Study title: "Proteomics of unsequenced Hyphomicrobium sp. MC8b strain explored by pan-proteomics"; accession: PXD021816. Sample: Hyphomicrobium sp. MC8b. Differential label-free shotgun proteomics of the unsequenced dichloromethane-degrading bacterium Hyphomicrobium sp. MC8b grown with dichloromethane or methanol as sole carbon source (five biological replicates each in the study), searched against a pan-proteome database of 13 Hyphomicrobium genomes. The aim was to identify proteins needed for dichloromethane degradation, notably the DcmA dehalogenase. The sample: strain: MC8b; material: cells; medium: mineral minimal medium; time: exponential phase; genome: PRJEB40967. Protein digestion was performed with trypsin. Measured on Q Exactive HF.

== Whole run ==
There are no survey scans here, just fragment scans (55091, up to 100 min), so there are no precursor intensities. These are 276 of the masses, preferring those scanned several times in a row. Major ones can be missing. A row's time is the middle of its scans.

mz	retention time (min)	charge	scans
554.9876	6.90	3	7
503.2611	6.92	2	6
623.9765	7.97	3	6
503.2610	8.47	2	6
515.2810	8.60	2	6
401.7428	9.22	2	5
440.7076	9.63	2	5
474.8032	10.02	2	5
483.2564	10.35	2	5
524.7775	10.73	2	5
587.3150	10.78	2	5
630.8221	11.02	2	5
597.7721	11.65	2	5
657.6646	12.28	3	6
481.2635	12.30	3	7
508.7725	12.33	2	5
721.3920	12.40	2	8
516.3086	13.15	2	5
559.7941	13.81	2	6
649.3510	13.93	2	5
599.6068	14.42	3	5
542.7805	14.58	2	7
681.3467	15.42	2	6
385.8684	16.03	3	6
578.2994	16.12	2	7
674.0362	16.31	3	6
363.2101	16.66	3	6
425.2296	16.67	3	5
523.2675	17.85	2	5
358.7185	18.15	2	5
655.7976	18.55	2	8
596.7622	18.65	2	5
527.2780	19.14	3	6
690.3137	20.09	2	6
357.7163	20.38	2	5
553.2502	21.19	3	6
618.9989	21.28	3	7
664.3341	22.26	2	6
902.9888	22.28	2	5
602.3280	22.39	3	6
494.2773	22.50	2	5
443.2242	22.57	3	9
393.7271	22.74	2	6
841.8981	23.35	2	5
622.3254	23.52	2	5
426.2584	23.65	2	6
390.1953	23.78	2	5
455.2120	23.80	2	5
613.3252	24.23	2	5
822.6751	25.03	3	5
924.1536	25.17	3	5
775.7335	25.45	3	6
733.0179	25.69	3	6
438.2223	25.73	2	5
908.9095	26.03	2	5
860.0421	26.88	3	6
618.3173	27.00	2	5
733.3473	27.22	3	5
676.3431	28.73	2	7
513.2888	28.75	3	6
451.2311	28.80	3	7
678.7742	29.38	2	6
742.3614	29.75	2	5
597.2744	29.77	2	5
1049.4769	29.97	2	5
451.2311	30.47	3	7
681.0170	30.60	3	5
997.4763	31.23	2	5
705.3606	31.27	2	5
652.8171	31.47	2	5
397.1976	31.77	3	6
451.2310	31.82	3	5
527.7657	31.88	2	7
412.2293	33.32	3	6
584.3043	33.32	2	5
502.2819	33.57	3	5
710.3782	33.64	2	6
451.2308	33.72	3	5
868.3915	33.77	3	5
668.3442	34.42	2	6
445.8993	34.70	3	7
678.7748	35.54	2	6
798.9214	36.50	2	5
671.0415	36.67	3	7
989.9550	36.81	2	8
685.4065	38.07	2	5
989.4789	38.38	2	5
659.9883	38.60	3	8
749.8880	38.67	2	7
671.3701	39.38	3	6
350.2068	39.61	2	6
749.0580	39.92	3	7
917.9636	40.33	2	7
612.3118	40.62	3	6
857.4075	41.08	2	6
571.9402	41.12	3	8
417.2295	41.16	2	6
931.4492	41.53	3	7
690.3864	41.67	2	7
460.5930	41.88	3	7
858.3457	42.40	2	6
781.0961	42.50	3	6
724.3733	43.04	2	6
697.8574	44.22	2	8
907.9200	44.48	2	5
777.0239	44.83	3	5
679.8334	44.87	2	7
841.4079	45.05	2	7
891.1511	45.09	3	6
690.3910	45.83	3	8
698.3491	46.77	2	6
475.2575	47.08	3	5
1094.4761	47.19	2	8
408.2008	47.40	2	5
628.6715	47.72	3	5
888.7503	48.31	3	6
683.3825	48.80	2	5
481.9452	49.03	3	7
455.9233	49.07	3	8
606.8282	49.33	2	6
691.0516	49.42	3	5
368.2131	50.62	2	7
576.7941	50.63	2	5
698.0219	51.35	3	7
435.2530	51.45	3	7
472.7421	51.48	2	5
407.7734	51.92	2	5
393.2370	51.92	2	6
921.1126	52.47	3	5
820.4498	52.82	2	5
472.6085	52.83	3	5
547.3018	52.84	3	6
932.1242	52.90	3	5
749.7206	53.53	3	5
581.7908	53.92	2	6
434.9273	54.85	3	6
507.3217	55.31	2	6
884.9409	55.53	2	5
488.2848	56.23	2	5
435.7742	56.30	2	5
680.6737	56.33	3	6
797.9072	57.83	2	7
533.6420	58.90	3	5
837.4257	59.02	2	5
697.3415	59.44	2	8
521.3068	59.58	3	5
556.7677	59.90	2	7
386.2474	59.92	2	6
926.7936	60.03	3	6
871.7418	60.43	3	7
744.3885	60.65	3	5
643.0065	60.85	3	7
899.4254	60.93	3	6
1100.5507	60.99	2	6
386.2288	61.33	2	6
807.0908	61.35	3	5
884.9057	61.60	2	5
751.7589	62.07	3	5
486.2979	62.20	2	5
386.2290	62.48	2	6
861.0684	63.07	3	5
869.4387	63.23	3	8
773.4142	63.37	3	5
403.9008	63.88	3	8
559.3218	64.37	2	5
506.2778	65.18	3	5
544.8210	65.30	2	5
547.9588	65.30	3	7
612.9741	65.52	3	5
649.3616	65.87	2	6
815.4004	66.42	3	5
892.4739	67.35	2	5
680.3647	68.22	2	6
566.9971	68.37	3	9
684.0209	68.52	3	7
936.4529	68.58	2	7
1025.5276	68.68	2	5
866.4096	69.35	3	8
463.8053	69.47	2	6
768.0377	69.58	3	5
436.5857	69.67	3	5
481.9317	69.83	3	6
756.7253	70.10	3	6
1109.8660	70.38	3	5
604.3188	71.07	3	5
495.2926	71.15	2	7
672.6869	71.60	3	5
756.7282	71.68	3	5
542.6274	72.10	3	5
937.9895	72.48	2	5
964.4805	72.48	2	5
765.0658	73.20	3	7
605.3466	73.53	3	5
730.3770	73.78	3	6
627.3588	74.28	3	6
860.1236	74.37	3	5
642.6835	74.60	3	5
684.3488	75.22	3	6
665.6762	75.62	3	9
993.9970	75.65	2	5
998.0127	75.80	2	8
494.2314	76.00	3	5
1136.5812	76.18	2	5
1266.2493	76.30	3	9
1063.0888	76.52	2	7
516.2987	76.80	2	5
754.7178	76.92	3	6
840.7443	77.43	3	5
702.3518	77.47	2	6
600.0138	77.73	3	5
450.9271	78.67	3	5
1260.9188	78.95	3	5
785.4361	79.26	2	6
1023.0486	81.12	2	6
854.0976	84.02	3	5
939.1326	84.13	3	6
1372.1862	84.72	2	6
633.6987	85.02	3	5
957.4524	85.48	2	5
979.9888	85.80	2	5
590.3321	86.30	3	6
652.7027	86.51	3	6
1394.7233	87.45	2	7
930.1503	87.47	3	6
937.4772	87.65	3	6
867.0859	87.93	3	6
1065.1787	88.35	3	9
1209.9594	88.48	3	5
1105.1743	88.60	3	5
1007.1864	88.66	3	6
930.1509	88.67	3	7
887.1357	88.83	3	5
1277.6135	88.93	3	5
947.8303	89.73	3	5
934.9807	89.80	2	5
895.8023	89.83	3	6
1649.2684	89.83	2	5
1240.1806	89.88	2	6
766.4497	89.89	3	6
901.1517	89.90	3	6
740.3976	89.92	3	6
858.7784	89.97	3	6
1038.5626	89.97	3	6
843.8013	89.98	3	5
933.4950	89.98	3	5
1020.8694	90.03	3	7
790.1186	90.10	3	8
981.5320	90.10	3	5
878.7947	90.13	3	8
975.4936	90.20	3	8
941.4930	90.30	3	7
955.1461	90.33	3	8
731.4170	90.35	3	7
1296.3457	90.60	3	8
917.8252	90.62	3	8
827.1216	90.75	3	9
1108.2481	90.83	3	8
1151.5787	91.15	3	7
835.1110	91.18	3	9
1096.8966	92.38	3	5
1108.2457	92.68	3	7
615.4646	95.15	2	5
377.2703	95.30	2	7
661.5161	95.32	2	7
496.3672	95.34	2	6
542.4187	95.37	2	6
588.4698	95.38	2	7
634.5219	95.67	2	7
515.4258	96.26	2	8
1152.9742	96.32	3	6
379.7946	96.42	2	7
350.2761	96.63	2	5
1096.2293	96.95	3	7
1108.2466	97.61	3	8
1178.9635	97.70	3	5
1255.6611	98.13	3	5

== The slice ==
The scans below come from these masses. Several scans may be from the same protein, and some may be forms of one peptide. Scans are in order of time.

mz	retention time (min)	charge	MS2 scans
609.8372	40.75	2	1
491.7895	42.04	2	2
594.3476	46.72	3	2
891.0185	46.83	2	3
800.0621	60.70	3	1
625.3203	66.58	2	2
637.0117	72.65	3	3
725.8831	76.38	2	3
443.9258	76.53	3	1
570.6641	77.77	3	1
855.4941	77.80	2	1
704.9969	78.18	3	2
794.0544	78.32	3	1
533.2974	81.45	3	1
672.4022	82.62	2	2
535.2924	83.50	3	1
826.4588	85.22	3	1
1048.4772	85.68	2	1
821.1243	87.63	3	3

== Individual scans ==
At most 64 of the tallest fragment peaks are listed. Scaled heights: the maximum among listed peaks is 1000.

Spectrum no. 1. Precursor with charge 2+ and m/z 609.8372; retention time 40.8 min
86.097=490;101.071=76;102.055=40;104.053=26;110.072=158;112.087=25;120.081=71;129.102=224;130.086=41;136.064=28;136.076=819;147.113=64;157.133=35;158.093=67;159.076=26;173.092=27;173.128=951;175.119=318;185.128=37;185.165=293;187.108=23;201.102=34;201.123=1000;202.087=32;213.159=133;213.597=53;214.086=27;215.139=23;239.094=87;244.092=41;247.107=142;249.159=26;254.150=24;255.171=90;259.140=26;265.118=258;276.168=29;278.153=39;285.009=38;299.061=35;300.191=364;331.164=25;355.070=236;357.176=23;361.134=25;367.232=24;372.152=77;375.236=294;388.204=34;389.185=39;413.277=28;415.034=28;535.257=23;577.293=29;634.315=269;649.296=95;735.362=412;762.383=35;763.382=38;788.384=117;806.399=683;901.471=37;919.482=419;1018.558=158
ID: SIVIATGSDVTR
Probability: 0.99
Interpreted peaks: 86.097 is Imm-L/I, 112.087 is Imm-R-NH3, 157.133 is IA-CO internal, 158.093 is y1-NH3, 159.076 is TG internal, 173.092 is AT internal, 173.128 is a2, 175.119 is y1, 185.128 is IA internal, 185.165 is IV-CO internal, 201.123 is b2, 213.159 is IV internal, 259.140 is y2-NH3, 276.168 is y2, 300.191 is b3, 361.134 is TGSD internal, 375.236 is y3, 413.277 is b4, 577.293 is y5, 634.315 is y6, 735.362 is y7, 788.384 is y8-H2O, 806.399 is y8, 901.471 is y9-H2O, 919.482 is y9, 1018.558 is y10

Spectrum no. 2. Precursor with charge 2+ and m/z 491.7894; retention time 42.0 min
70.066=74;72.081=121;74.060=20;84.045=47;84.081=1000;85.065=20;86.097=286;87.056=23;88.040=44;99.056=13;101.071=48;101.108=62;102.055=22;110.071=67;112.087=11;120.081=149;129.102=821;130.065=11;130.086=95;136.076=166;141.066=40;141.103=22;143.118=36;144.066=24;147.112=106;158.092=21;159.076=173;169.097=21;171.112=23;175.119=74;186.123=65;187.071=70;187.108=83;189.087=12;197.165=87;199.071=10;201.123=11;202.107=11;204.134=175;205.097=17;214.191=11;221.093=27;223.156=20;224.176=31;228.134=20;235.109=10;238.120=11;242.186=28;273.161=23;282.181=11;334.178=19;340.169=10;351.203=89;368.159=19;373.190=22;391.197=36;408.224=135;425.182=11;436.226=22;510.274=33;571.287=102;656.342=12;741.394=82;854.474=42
ID: KLGIYGFGK
Probability: 0.99
Interpreted peaks: 84.081 is Imm-K-NH3, 86.097 is Imm-L/I, 101.108 is a1, 120.081 is Imm-F, 129.102 is y1-H2O, 130.086 is y1-NH3, 136.076 is Imm-Y, 147.112 is y1, 186.123 is y2-H2O, 187.108 is y2-NH3, 204.134 is y2, 214.191 is a2, 224.176 is b2-H2O, 242.186 is b2, 282.181 is b3-NH3, 334.178 is y3-NH3, 351.203 is y3, 368.159 is YGF internal, 391.197 is y4-NH3, 408.224 is y4, 425.182 is YGFG internal, 571.287 is y5, 741.394 is y7, 854.474 is y8

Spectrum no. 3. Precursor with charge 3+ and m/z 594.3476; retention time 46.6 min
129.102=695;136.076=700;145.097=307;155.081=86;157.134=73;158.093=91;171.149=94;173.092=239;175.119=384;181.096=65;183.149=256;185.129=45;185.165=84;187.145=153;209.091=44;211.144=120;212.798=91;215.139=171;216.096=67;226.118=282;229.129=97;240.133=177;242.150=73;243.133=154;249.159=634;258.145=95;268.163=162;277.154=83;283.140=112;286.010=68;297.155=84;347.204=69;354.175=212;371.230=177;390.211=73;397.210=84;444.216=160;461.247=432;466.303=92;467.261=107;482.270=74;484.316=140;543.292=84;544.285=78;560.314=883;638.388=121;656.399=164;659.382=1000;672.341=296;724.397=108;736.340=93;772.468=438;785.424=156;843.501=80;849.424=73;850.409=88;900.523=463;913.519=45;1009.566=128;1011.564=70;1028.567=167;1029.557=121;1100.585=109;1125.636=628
ID: ATIEKLPQGAIVVNTAR
Probability: 0.99
Interpreted peaks: 145.097 is a2, 155.081 is b2-H2O, 157.134 is AI-CO internal, 158.093 is y1-NH3, 173.092 is b2, 175.119 is y1, 183.149 is LP-CO internal, 185.129 is AI internal, 187.145 is TI-CO internal, 211.144 is LP internal, 215.139 is TI internal, 216.096 is NT internal, 226.118 is PQ internal, 229.129 is y2-NH3, 240.133 is EK-H2O internal, 242.150 is GAI internal, 243.133 is IE internal, 258.145 is EK internal, 268.163 is b3-H2O, 283.140 is PQG internal, 347.204 is y3, 354.175 is PQGA internal, 371.230 is IEK internal, 397.210 is b4-H2O, 444.216 is y4-NH3, 461.247 is y4, 467.261 is PQGAI internal, 484.316 is IEKL internal, 543.292 is y5-NH3, 560.314 is y5, 638.388 is b6-H2O, 656.399 is b6, 659.382 is y6, 772.468 is y7, 843.501 is y8, 900.523 is y9, 1009.566 is b10, 1011.564 is y10-NH3, 1125.636 is y11

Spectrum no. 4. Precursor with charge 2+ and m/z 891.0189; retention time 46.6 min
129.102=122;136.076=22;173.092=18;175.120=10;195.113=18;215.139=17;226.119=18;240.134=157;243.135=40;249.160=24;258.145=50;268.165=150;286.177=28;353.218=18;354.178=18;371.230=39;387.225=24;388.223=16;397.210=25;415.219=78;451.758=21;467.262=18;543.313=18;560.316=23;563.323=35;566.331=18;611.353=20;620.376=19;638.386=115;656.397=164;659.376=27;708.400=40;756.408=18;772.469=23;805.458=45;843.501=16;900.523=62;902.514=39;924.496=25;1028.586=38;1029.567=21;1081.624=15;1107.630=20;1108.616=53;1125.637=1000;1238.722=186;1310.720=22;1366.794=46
Same neutral mass as scan 3, in a different charge state and at about the same time. Recurring here: that scan's b6, y1, y5, y6, y7, y8, y9 and y11.
ID: ATIEKLPQGAIVVNTAR
Probability: 0.99
Interpreted peaks: 173.092 is b2, 175.120 is y1, 215.139 is TI internal, 226.119 is PQ internal, 240.134 is EK-H2O internal, 243.135 is IE internal, 258.145 is EK internal, 268.165 is b3-H2O, 286.177 is b3, 353.218 is IEK-H2O internal, 354.178 is PQGA internal, 371.230 is IEK internal, 387.225 is a4, 397.210 is b4-H2O, 415.219 is b4, 467.262 is PQGAI internal, 543.313 is b5, 560.316 is y5, 563.323 is y11++, 566.331 is PQGAIV internal, 638.386 is b6-H2O, 656.397 is b6, 659.376 is y6, 772.469 is y7, 843.501 is y8, 900.523 is y9, 1028.586 is y10, 1107.630 is y11-H2O, 1108.616 is y11-NH3, 1125.637 is y11, 1238.722 is y12

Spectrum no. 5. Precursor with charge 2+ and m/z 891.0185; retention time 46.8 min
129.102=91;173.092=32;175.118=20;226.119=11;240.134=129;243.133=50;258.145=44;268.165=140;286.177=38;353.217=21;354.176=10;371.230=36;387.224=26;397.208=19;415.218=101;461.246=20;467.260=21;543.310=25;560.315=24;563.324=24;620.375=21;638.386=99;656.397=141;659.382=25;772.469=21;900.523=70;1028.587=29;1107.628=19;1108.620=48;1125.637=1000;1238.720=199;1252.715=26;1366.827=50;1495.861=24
Same precursor as scan 4 and at about the same time. Recurring here: that scan's y5, y6, y7, y9, y10, y11, y11++ and y12.
ID: ATIEKLPQGAIVVNTAR
Probability: 0.99
Interpreted peaks: 173.092 is b2, 175.118 is y1, 226.119 is PQ internal, 240.134 is EK-H2O internal, 243.133 is IE internal, 258.145 is EK internal, 268.165 is b3-H2O, 286.177 is b3, 353.217 is IEK-H2O internal, 354.176 is PQGA internal, 371.230 is IEK internal, 387.224 is a4, 397.208 is b4-H2O, 415.218 is b4, 461.246 is y4, 467.260 is PQGAI internal, 543.310 is b5, 560.315 is y5, 563.324 is y11++, 638.386 is b6-H2O, 656.397 is b6, 659.382 is y6, 772.469 is y7, 900.523 is y9, 1028.587 is y10, 1107.628 is y11-H2O, 1108.620 is y11-NH3, 1125.637 is y11, 1238.720 is y12, 1366.827 is y13, 1495.861 is y14

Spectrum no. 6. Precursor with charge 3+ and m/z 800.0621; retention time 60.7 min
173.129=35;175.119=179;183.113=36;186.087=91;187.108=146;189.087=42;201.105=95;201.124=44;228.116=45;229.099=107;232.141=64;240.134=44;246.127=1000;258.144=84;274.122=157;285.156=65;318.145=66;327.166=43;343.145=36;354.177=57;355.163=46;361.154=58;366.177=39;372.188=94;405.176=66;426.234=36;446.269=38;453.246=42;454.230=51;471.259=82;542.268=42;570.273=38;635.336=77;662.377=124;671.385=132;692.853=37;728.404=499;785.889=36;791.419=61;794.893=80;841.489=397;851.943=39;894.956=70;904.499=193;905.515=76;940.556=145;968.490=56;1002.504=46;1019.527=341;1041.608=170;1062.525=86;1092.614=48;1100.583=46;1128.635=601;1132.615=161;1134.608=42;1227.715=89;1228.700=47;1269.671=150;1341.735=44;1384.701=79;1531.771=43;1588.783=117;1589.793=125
ID: C[Carbamidomethyl]ISTFSIGFDHIDLEAC[Carbamidomethyl]KKR via the M+1 peak
Probability: 0.99
Interpreted peaks: 173.129 is IS-CO internal, 175.119 is y1, 183.113 is IS-H2O internal, 189.087 is ST internal, 201.124 is IS internal, 240.134 is SIG-H2O internal, 246.127 is a2, 258.144 is SIG internal, 274.122 is b2, 343.145 is b3-H2O, 361.154 is b3, 366.177 is DHI internal, 635.336 is y10++, 662.377 is y5, 692.853 is y11++, 785.889 is y13-H2O++, 791.419 is y6, 794.893 is y13++, 894.956 is y15++, 904.499 is y7, 968.490 is y16++, 1002.504 is y8-NH3, 1019.527 is y8, 1062.525 is y18++, 1132.615 is y9, 1269.671 is y10, 1384.701 is y11, 1531.771 is y12, 1588.783 is y13, 1589.793 is y13 M+1

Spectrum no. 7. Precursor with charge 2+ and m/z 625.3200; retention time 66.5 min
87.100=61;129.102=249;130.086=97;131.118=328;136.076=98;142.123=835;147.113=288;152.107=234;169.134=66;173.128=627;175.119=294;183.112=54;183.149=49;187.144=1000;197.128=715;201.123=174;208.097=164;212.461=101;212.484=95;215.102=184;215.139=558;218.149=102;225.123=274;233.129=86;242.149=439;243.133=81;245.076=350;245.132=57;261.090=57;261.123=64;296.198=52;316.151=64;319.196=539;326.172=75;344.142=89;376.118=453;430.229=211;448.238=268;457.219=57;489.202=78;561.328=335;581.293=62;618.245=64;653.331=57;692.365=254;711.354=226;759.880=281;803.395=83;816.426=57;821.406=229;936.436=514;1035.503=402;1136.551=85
ID: ITVDEMLETAK
Probability: 0.99
Interpreted peaks: 129.102 is y1-H2O, 130.086 is y1-NH3, 147.113 is y1, 187.144 is a2, 197.128 is b2-H2O, 201.123 is y2-NH3, 215.102 is VD internal, 215.139 is b2, 218.149 is y2, 225.123 is LE-H2O internal, 243.133 is LE internal, 245.076 is DE internal, 245.132 is ML internal, 261.090 is EM internal, 296.198 is b3-H2O, 316.151 is TVD internal, 319.196 is y3, 344.142 is VDE internal, 376.118 is DEM internal, 430.229 is y4-H2O, 448.238 is y4, 489.202 is DEML internal, 561.328 is y5, 692.365 is y6, 803.395 is y7-H2O, 821.406 is y7, 936.436 is y8, 1035.503 is y9, 1136.551 is y10

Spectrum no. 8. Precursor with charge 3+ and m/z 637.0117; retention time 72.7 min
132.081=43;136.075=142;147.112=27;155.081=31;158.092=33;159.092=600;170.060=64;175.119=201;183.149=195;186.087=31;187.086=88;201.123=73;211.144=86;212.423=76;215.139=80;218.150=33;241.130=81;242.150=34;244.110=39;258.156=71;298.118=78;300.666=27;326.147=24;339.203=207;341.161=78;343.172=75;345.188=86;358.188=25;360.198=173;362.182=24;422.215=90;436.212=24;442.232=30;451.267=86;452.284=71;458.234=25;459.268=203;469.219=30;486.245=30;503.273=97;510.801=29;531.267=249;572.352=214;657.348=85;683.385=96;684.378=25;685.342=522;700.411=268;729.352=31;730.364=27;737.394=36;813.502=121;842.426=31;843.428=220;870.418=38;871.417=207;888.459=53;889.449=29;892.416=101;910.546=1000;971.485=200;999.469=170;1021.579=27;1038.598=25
ID: TRSWPGWQPLQLVGQR
Probability: 0.99
Interpreted peaks: 155.081 is PG internal, 158.092 is y1-NH3, 159.092 is Imm-W, 175.119 is y1, 183.149 is PL-CO internal, 186.087 is GQ internal, 211.144 is PL internal, 241.130 is b2-NH3, 242.150 is LQ internal, 244.110 is GW internal, 258.156 is b2, 339.203 is QPL internal, 341.161 is WPG internal, 343.172 is b6++, 345.188 is b3, 360.198 is y3, 436.212 is b7++, 452.284 is PLQL internal, 459.268 is y4, 469.219 is PGWQ internal, 503.273 is a4, 531.267 is b4, 572.352 is y5, 657.348 is a6, 683.385 is y6-NH3, 685.342 is b6, 700.411 is y6, 813.502 is y7, 843.428 is a7, 871.417 is b7, 910.546 is y8, 971.485 is a8, 999.469 is b8, 1021.579 is y9-NH3, 1038.598 is y9

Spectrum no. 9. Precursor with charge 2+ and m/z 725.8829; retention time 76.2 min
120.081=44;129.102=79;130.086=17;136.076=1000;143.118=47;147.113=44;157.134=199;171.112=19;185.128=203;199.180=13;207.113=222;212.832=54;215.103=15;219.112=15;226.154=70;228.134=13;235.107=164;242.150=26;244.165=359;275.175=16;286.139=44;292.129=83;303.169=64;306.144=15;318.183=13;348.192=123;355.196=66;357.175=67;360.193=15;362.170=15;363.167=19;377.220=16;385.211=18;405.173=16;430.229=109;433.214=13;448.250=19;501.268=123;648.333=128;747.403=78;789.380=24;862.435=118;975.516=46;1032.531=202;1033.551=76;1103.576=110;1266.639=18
ID: LAYAGLDVFAGEPK
Probability: 0.99
Interpreted peaks: 120.081 is Imm-F, 129.102 is y1-H2O, 130.086 is y1-NH3, 136.076 is Imm-Y, 143.118 is GL-CO internal, 147.113 is y1, 157.134 is a2, 171.112 is GL internal, 185.128 is b2, 207.113 is AY-CO internal, 215.103 is DV internal, 219.112 is FA internal, 226.154 is y2-H2O, 235.107 is AY internal, 242.150 is AGL internal, 244.165 is y2, 286.139 is GLD internal, 292.129 is YAG internal, 306.144 is AYA internal, 318.183 is VFA internal, 348.192 is b3, 355.196 is y3-H2O, 357.175 is AGLD internal, 362.170 is DVF internal, 363.167 is AYAG internal, 385.211 is GLDV internal, 430.229 is y4, 501.268 is y5, 648.333 is y6, 747.403 is y7, 862.435 is y8, 975.516 is y9, 1032.531 is y10, 1103.576 is y11, 1266.639 is y12

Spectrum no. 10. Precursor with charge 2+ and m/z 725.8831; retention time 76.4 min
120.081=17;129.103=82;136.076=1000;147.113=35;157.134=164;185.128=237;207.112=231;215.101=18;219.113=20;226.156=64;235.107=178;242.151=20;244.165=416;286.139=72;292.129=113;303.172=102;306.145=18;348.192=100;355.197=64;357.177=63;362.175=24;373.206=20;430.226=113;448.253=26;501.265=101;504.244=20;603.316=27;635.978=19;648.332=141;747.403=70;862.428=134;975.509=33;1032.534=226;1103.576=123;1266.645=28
The same precursor as scan 9 and at about the same time. Shared peaks include scan 9's y5, y6, y7, y8, y9, y10, y11 and y12.
ID: LAYAGLDVFAGEPK
Probability: 0.99
Interpreted peaks: 120.081 is Imm-F, 129.103 is y1-H2O, 136.076 is Imm-Y, 147.113 is y1, 157.134 is a2, 185.128 is b2, 207.112 is AY-CO internal, 215.101 is DV internal, 219.113 is FA internal, 226.156 is y2-H2O, 235.107 is AY internal, 242.151 is AGL internal, 244.165 is y2, 286.139 is GLD internal, 292.129 is YAG internal, 306.145 is AYA internal, 348.192 is b3, 355.197 is y3-H2O, 357.177 is AGLD internal, 373.206 is y3, 430.226 is y4, 501.265 is y5, 648.332 is y6, 747.403 is y7, 862.428 is y8, 975.509 is y9, 1032.534 is y10, 1103.576 is y11, 1266.645 is y12

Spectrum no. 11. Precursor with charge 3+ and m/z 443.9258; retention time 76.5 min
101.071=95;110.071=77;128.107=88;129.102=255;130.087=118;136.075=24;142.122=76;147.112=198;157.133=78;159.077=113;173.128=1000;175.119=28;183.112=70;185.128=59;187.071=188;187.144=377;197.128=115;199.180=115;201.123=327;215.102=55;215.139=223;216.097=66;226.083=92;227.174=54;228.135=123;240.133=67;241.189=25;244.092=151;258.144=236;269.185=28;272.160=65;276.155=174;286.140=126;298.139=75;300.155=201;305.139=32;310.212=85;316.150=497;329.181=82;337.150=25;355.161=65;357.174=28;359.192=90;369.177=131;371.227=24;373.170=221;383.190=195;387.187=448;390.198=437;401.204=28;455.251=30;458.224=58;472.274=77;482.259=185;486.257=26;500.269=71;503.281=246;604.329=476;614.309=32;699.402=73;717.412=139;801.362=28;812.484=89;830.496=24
ID: no peptide assigned

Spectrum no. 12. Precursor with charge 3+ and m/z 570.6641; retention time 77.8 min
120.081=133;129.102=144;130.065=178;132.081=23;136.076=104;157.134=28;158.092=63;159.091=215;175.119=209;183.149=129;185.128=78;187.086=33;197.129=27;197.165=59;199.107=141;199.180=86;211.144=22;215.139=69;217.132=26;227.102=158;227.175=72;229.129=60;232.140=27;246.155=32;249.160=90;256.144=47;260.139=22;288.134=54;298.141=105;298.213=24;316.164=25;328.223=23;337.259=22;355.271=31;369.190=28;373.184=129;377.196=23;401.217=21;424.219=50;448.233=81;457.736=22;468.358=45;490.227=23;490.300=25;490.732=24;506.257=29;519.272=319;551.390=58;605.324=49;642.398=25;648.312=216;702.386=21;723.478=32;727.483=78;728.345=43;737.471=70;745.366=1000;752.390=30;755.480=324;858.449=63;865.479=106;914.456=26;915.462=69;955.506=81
ID: KILITWPLPEAAMAR
Probability: 0.99
Interpreted peaks: 158.092 is y1-NH3, 159.091 is Imm-W, 175.119 is y1, 183.149 is PL-CO internal, 197.129 is IT-H2O internal, 199.107 is PE-CO internal, 199.180 is IL-CO internal, 211.144 is PL internal, 215.139 is IT internal, 227.102 is PE internal, 227.175 is IL internal, 229.129 is y2-NH3, 246.155 is y2, 260.139 is y5++, 288.134 is TW internal, 298.141 is PEA internal, 328.223 is LIT internal, 337.259 is b3-H2O, 355.271 is b3, 373.184 is y7++, 377.196 is y3, 401.217 is ITW internal, 448.233 is y4, 468.358 is b4, 519.272 is y5, 551.390 is b5-H2O, 648.312 is y6, 727.483 is a6, 728.345 is y7-NH3, 737.471 is b6-H2O, 745.366 is y7, 755.480 is b6, 858.449 is y8, 955.506 is y9

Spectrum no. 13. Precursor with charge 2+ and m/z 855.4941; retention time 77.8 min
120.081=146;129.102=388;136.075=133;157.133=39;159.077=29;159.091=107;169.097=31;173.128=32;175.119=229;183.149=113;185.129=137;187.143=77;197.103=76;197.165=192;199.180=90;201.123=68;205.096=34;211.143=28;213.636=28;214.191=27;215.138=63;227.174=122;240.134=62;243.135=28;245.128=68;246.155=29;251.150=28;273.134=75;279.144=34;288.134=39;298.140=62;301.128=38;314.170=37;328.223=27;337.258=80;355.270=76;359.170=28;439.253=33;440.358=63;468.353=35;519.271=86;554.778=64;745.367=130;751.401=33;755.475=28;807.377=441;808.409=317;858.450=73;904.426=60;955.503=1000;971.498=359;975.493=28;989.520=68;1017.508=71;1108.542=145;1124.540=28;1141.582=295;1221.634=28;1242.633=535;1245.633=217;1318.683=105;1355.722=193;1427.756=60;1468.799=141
Same neutral mass as scan 12, in a different charge state and at about the same time. Shared peaks include that scan's b4, b6, y1, y2, y5, y7, y8 and y9.
ID: KILITWPLPEAAMAR
Probability: 0.99
Interpreted peaks: 159.091 is Imm-W, 175.119 is y1, 183.149 is PL-CO internal, 187.143 is IT-CO internal, 199.180 is IL-CO internal, 211.143 is PL internal, 214.191 is a2, 215.138 is IT internal, 227.174 is IL internal, 246.155 is y2, 288.134 is TW internal, 298.140 is PEA internal, 328.223 is LIT internal, 337.258 is b3-H2O, 355.270 is b3, 440.358 is a4, 468.353 is b4, 519.271 is y5, 745.367 is y7, 755.475 is b6, 858.450 is y8, 955.503 is y9, 1141.582 is y10, 1242.633 is y11, 1355.722 is y12, 1468.799 is y13

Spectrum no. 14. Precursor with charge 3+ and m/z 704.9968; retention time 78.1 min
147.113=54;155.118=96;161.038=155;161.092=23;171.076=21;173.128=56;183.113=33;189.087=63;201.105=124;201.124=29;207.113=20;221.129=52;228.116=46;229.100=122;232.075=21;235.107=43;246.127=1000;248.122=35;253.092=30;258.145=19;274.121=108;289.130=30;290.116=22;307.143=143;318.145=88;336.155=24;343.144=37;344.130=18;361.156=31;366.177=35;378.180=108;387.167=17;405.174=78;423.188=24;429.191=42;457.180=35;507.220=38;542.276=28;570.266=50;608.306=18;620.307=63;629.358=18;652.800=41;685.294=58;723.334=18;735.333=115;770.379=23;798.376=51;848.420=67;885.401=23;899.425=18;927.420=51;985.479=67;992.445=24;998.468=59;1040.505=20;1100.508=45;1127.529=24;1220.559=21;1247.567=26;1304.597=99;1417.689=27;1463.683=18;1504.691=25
ID: C[Carbamidomethyl]ISTFSIGFDHIDLEAC[Carbamidomethyl]K
Probability: 0.99
Interpreted peaks: 147.113 is y1, 161.092 is ST-CO internal, 171.076 is ST-H2O internal, 173.128 is IS-CO internal, 183.113 is IS-H2O internal, 189.087 is ST internal, 201.124 is IS internal, 207.113 is FS-CO internal, 232.075 is AC[Carbamidomethyl] internal, 235.107 is FS internal, 246.127 is a2, 253.092 is DH internal, 258.145 is SIG internal, 274.121 is b2, 289.130 is y2-H2O, 290.116 is y2-NH3, 307.143 is y2, 318.145 is STF-H2O internal, 336.155 is STF internal, 343.144 is b3-H2O, 361.156 is b3, 366.177 is DHI internal, 378.180 is y3, 423.188 is STFS internal, 457.180 is GFDH internal, 507.220 is y4, 620.307 is y5, 652.800 is y11++, 735.333 is y6, 848.420 is y7, 985.479 is y8, 1100.508 is y9, 1247.567 is y10, 1304.597 is y11, 1417.689 is y12, 1504.691 is y13

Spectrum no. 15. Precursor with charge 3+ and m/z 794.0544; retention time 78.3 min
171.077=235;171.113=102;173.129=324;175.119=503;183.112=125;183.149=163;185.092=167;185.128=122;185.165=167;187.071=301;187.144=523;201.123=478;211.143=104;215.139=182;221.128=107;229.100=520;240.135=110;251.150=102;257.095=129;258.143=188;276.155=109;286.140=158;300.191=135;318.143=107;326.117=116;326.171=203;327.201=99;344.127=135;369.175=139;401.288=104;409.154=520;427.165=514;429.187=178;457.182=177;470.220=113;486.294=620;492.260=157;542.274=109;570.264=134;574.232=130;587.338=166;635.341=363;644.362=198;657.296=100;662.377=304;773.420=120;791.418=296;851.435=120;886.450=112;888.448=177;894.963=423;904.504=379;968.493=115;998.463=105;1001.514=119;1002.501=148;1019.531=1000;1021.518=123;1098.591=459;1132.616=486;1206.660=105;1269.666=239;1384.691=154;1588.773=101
ID: C[Pyro-carbamidomethyl]ISTFSIGFDHIDLEAC[Carbamidomethyl]KKR
Probability: 0.75
Other candidates: none of these, probability 0.25
Interpreted peaks: 171.113 is IG internal, 173.129 is IS-CO internal, 175.119 is y1, 183.112 is IS-H2O internal, 201.123 is IS internal, 229.100 is a2, 240.135 is SIG-H2O internal, 251.150 is HI internal, 257.095 is b2, 258.143 is SIG internal, 326.117 is b3-H2O, 344.127 is b3, 427.165 is b4-H2O, 457.182 is GFDH internal, 574.232 is b5-H2O, 635.341 is y10++, 662.377 is y5, 791.418 is y6, 851.435 is y14++, 886.450 is y15-NH3++, 894.963 is y15++, 904.504 is y7, 968.493 is y16++, 1001.514 is y8-H2O, 1002.501 is y8-NH3, 1019.531 is y8, 1132.616 is y9, 1269.666 is y10, 1384.691 is y11, 1588.773 is y13

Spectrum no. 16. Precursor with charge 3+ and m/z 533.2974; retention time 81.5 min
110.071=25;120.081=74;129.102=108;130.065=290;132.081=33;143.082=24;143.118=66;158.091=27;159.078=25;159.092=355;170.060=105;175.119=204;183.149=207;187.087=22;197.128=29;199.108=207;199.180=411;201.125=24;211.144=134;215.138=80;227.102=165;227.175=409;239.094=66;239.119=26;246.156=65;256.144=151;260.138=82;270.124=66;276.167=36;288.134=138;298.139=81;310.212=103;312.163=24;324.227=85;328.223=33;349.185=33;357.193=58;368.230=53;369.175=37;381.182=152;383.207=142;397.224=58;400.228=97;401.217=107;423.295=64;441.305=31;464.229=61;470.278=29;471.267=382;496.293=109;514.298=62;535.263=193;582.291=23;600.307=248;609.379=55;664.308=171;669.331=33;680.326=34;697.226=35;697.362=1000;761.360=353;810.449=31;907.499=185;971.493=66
ID: ILITWPLPEAAM[Oxidation]AR
Probability: 0.98
Interpreted peaks: 158.091 is y1-NH3, 159.092 is Imm-W, 175.119 is y1, 199.180 is a2, 227.175 is b2, 246.156 is y2, 298.139 is PEA internal, 310.212 is LIT-H2O internal, 328.223 is LIT internal, 349.185 is y7-CH4SO++, 369.175 is PEAA internal, 381.182 is y7++, 383.207 is ITW-H2O internal, 397.224 is WPL internal, 400.228 is y4-CH4SO, 401.217 is ITW internal, 423.295 is b4-H2O, 441.305 is b4, 464.229 is y4, 471.267 is y5-CH4SO, 514.298 is LITW internal, 535.263 is y5, 600.307 is y6-CH4SO, 609.379 is b5-H2O, 664.308 is y6, 697.362 is y7-CH4SO, 761.360 is y7, 810.449 is y8-CH4SO, 907.499 is y9-CH4SO, 971.493 is y9

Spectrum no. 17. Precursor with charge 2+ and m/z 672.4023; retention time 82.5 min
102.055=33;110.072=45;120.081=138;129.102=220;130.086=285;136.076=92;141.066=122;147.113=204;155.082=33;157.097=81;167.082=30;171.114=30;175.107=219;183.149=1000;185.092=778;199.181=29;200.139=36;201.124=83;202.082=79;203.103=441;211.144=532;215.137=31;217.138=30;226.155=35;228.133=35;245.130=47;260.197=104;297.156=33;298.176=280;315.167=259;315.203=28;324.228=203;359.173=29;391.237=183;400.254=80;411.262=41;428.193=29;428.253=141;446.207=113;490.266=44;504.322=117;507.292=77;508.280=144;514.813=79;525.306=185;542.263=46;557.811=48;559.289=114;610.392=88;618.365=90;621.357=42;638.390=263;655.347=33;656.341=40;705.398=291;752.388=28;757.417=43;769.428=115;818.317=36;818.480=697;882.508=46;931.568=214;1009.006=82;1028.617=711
ID: TTIPILSNIMLK
Probability: 0.99
Interpreted peaks: 129.102 is y1-H2O, 130.086 is y1-NH3, 147.113 is y1, 175.107 is a2, 183.149 is IP-CO internal, 185.092 is b2-H2O, 200.139 is NI-CO internal, 201.124 is LS internal, 202.082 is SN internal, 203.103 is b2, 211.144 is IP internal, 215.137 is TI internal, 217.138 is IM-CO internal, 228.133 is NI internal, 245.130 is IM internal, 260.197 is y2, 297.156 is LSN-H2O internal, 298.176 is b3-H2O, 315.167 is LSN internal, 324.228 is IPI internal, 359.173 is NIM internal, 391.237 is y3, 411.262 is PILS internal, 428.253 is ILSN internal, 446.207 is SNIM internal, 504.322 is y4, 514.813 is y9++, 525.306 is PILSN internal, 618.365 is y5, 638.390 is PILSNI internal, 705.398 is y6, 818.480 is y7, 931.568 is y8, 1028.617 is y9

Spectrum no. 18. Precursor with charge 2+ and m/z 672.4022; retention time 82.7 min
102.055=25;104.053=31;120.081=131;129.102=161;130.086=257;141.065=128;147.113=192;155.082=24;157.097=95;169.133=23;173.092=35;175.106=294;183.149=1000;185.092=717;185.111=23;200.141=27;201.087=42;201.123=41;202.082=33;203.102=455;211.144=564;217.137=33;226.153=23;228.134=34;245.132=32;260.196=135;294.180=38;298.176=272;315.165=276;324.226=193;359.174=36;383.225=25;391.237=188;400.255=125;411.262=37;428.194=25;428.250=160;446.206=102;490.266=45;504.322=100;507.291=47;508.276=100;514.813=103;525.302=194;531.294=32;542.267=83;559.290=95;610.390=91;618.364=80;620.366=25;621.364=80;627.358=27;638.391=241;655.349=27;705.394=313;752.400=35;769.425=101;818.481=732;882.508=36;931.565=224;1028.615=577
The same precursor as scan 17 and at about the same time. The peaks in common include scan 17's y3, y4, y5, y6, y7, y8, y9 and y9++.
ID: TTIPILSNIMLK
Probability: 0.99
Interpreted peaks: 104.053 is Imm-M, 129.102 is y1-H2O, 130.086 is y1-NH3, 147.113 is y1, 175.106 is a2, 183.149 is IP-CO internal, 185.092 is b2-H2O, 200.141 is NI-CO internal, 201.123 is LS internal, 202.082 is SN internal, 203.102 is b2, 211.144 is IP internal, 217.137 is IM-CO internal, 228.134 is NI internal, 245.132 is IM internal, 260.196 is y2, 298.176 is b3-H2O, 315.165 is LSN internal, 324.226 is IPI internal, 359.174 is NIM internal, 391.237 is y3, 411.262 is PILS internal, 428.250 is ILSN internal, 446.206 is SNIM internal, 504.322 is y4, 514.813 is y9++, 525.302 is PILSN internal, 618.364 is y5, 638.391 is PILSNI internal, 705.394 is y6, 818.481 is y7, 931.565 is y8, 1028.615 is y9

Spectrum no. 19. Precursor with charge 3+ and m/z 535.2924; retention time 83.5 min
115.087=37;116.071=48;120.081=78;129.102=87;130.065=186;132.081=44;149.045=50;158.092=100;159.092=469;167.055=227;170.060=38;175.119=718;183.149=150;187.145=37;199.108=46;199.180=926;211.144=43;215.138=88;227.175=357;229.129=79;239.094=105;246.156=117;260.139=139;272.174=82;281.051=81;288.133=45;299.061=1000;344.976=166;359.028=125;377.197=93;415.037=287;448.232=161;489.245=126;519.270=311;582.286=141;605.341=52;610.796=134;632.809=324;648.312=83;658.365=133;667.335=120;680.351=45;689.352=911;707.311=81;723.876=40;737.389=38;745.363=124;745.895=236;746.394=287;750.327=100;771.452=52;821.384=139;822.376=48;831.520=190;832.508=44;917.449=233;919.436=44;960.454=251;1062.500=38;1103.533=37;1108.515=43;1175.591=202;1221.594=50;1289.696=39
ID: no confident match

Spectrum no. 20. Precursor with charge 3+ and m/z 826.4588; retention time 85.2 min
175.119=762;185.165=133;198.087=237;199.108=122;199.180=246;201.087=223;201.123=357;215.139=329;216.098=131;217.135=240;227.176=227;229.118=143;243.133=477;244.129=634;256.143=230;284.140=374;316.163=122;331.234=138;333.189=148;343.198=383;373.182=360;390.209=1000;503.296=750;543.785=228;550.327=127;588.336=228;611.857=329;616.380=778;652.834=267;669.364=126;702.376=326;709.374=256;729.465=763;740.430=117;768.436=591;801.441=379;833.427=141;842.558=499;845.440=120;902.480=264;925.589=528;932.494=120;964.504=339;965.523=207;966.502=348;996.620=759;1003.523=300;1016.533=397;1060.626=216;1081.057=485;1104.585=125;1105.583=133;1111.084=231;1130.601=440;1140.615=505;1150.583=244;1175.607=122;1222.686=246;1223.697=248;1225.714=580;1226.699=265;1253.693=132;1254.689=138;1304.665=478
ID: VGNAPHGVTVATAEIAM[Oxidation]LLLLGSAR
Probability: 0.99
Interpreted peaks: 175.119 is y1, 198.087 is GSA-H2O internal, 216.098 is GSA internal, 244.129 is ATA internal, 316.163 is y3-NH3, 333.189 is y3, 343.198 is VATA internal, 373.182 is y4-NH3, 390.209 is y4, 503.296 is y5, 543.785 is b12-H2O++, 616.380 is y6, 652.834 is b14++, 709.374 is b15++, 729.465 is y7, 833.427 is b9, 842.558 is y8, 925.589 is y9-CH4SO, 932.494 is b10, 996.620 is y10-CH4SO, 1003.523 is b11, 1060.626 is y10, 1104.585 is b12, 1105.583 is b12 M+1, 1175.607 is b13, 1304.665 is b14

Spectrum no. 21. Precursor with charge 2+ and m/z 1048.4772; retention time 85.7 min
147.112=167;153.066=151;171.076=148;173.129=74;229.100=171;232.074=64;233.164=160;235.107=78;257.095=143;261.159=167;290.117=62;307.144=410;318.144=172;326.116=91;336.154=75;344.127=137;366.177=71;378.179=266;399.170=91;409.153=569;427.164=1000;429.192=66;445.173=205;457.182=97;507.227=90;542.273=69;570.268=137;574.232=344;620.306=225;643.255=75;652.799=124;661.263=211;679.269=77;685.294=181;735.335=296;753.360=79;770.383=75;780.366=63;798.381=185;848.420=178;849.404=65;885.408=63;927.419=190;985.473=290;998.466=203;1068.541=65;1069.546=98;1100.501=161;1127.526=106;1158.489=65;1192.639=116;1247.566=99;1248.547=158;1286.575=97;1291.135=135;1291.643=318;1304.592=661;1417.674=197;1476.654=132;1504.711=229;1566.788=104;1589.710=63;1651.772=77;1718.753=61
Compared with scan 14, this peptide measures about 17.03 Da lighter. Shared peaks include that scan's y7, y8, y9, y10, y11, y11++, y12 and y13. Shifted by that mass: scan 14's b2 to 257.095, b3 to 344.127.
ID: C[Pyro-carbamidomethyl]ISTFSIGFDHIDLEAC[Carbamidomethyl]K
Probability: 0.75
Other candidates: none of these, probability 0.25
Interpreted peaks: 147.112 is y1, 229.100 is a2, 232.074 is AC[Carbamidomethyl] internal, 235.107 is FS internal, 257.095 is b2, 290.117 is y2-NH3, 307.144 is y2, 318.144 is STF-H2O internal, 326.116 is b3-H2O, 336.154 is STF internal, 344.127 is b3, 366.177 is DHI internal, 378.179 is y3, 427.164 is b4-H2O, 445.173 is b4, 457.182 is GFDH internal, 507.227 is y4, 574.232 is b5-H2O, 620.306 is y5, 652.799 is y11++, 661.263 is b6-H2O, 679.269 is b6, 735.335 is y6, 848.420 is y7, 985.473 is y8, 1100.501 is y9, 1247.566 is y10, 1248.547 is b11, 1286.575 is y11-H2O, 1304.592 is y11, 1417.674 is y12, 1476.654 is b13, 1504.711 is y13, 1589.710 is b14, 1651.772 is y14, 1718.753 is b15

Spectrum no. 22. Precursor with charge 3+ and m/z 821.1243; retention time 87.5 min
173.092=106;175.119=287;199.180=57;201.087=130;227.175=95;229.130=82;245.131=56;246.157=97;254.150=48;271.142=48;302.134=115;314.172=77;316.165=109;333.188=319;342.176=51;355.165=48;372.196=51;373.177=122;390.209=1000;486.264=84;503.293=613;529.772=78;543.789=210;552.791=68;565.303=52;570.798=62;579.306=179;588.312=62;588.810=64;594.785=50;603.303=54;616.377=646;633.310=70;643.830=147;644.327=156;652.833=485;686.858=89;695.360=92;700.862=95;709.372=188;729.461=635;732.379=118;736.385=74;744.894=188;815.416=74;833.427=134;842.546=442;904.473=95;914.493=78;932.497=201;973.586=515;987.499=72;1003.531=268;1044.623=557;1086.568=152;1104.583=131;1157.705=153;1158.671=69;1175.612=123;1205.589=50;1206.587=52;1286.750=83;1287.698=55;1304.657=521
Relative to scan 20, this peptide measures about 16.00 Da lighter. The peaks in common include scan 20's b15++, y1, y3, y4, y5, y6, y7 and y8. Shifted by that mass: scan 20's y10 to 1044.623.
ID: VGNAPHGVTVATAEIAMLLLLGSAR
Probability: 0.99
Interpreted peaks: 173.092 is AT internal, 175.119 is y1, 199.180 is LL-CO internal, 201.087 is AE internal, 227.175 is LL internal, 229.130 is y2-NH3, 245.131 is ML internal, 246.157 is y2, 271.142 is b3, 302.134 is TAE internal, 314.172 is AEI internal, 316.165 is y3-NH3, 333.188 is y3, 342.176 is b4, 372.196 is y4-H2O, 390.209 is y4, 486.264 is y5-NH3, 503.293 is y5, 543.789 is b12-H2O++, 552.791 is b12++, 579.306 is b13-H2O++, 588.312 is b13++, 588.810 is b13++ M+1, 616.377 is y6, 633.310 is b7, 643.830 is b14-H2O++, 644.327 is b14-H2O++ M+1, 652.833 is b14++, 700.862 is b15-NH3++, 709.372 is b15++, 729.461 is y7, 732.379 is b8, 736.385 is b16-NH3++, 744.894 is b16++, 815.416 is b9-H2O, 833.427 is b9, 842.546 is y8, 932.497 is b10, 973.586 is y9, 1003.531 is b11, 1044.623 is y10, 1086.568 is b12-H2O, 1104.583 is b12, 1157.705 is y11, 1175.612 is b13, 1286.750 is y12, 1304.657 is b14

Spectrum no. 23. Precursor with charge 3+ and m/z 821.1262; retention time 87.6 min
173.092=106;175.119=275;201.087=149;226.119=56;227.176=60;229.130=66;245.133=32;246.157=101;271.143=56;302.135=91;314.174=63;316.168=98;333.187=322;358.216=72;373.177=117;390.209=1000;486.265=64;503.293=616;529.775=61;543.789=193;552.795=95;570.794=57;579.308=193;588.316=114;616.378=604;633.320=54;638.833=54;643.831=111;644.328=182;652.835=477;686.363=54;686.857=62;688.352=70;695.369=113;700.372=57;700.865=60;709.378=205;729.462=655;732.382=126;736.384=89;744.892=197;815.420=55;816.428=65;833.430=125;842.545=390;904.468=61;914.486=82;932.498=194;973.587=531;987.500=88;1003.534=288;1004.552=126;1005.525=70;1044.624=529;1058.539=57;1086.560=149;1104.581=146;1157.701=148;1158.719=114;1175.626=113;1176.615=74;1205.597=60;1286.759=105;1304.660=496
Same precursor as scan 22 and at about the same time. The peaks in common include scan 22's y5, y6, y7, y8, y9, y10, y11 and y12.
ID: VGNAPHGVTVATAEIAMLLLLGSAR
Probability: 0.99
Interpreted peaks: 173.092 is AT internal, 175.119 is y1, 201.087 is AE internal, 227.176 is LL internal, 229.130 is y2-NH3, 245.133 is ML internal, 246.157 is y2, 271.143 is b3, 302.135 is TAE internal, 314.174 is AEI internal, 316.168 is IAM internal, 333.187 is y3, 358.216 is MLL internal, 390.209 is y4, 486.265 is y5-NH3, 503.293 is y5, 543.789 is b12-H2O++, 552.795 is b12++, 579.308 is b13-H2O++, 588.316 is b13++, 616.378 is y6, 633.320 is b7, 643.831 is b14-H2O++, 644.328 is b14-NH3++, 652.835 is b14++, 700.372 is b15-H2O++, 700.865 is b15-NH3++, 709.378 is b15++, 729.462 is y7, 732.382 is b8, 736.384 is b16-NH3++, 744.892 is b16++, 815.420 is b9-H2O, 833.430 is b9, 842.545 is y8, 914.486 is b10-H2O, 932.498 is b10, 973.587 is y9, 1003.534 is b11, 1044.624 is y10, 1086.560 is b12-H2O, 1104.581 is b12, 1157.701 is y11, 1175.626 is b13, 1286.759 is y12, 1304.660 is b14

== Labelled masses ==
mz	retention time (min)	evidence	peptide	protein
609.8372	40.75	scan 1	SIVIATGSDVTR	-
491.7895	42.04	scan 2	KLGIYGFGK	a variant or close relative of Lactate dehydrogenase (A0A1I7NLZ1)
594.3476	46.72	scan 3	ATIEKLPQGAIVVNTAR	a variant or close relative of Lactate dehydrogenase (A0A1I7NLZ1)
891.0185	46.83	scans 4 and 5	ATIEKLPQGAIVVNTAR	a variant or close relative of Lactate dehydrogenase (A0A1I7NLZ1)
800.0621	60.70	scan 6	C[Carbamidomethyl]ISTFSIGFDHIDLEAC[Carbamidomethyl]KKR via the M+1 peak	Lactate dehydrogenase (A0A1I7NLZ1)
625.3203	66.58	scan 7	ITVDEMLETAK	Lactate dehydrogenase (A0A1I7NLZ1)
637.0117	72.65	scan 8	TRSWPGWQPLQLVGQR	Lactate dehydrogenase (A0A1I7NLZ1)
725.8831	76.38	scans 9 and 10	LAYAGLDVFAGEPK	a variant or close relative of Lactate dehydrogenase (A0A1I7NLZ1)
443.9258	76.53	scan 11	unknown	-
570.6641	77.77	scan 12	KILITWPLPEAAMAR	Lactate dehydrogenase (A0A1I7NLZ1)
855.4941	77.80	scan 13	KILITWPLPEAAMAR	Lactate dehydrogenase (A0A1I7NLZ1)
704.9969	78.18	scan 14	C[Carbamidomethyl]ISTFSIGFDHIDLEAC[Carbamidomethyl]K	Lactate dehydrogenase (A0A1I7NLZ1)
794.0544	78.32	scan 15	C[Pyro-carbamidomethyl]ISTFSIGFDHIDLEAC[Carbamidomethyl]KKR (uncertain)	Lactate dehydrogenase (A0A1I7NLZ1), if the peptide is right
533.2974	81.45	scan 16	ILITWPLPEAAM[Oxidation]AR	Lactate dehydrogenase (A0A1I7NLZ1)
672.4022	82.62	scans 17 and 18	TTIPILSNIMLK	-
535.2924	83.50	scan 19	unknown	-
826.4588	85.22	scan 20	VGNAPHGVTVATAEIAM[Oxidation]LLLLGSAR	Lactate dehydrogenase (A0A1I7NLZ1)
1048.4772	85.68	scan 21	C[Pyro-carbamidomethyl]ISTFSIGFDHIDLEAC[Carbamidomethyl]K (uncertain)	Lactate dehydrogenase (A0A1I7NLZ1), if the peptide is right
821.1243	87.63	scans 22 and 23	VGNAPHGVTVATAEIAMLLLLGSAR	Lactate dehydrogenase (A0A1I7NLZ1)

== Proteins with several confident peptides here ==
- Scans 2, 3, 4, 5, 6, 7, 8, 9, 10, 12, 13, 14, 16, 20, 22 and 23: 10 peptides of Lactate dehydrogenase (SAMN04488557_2639, A0A1I7NLZ1, Hyphomicrobium facile) or of its close relatives. Scans 15 and 21 may belong here too.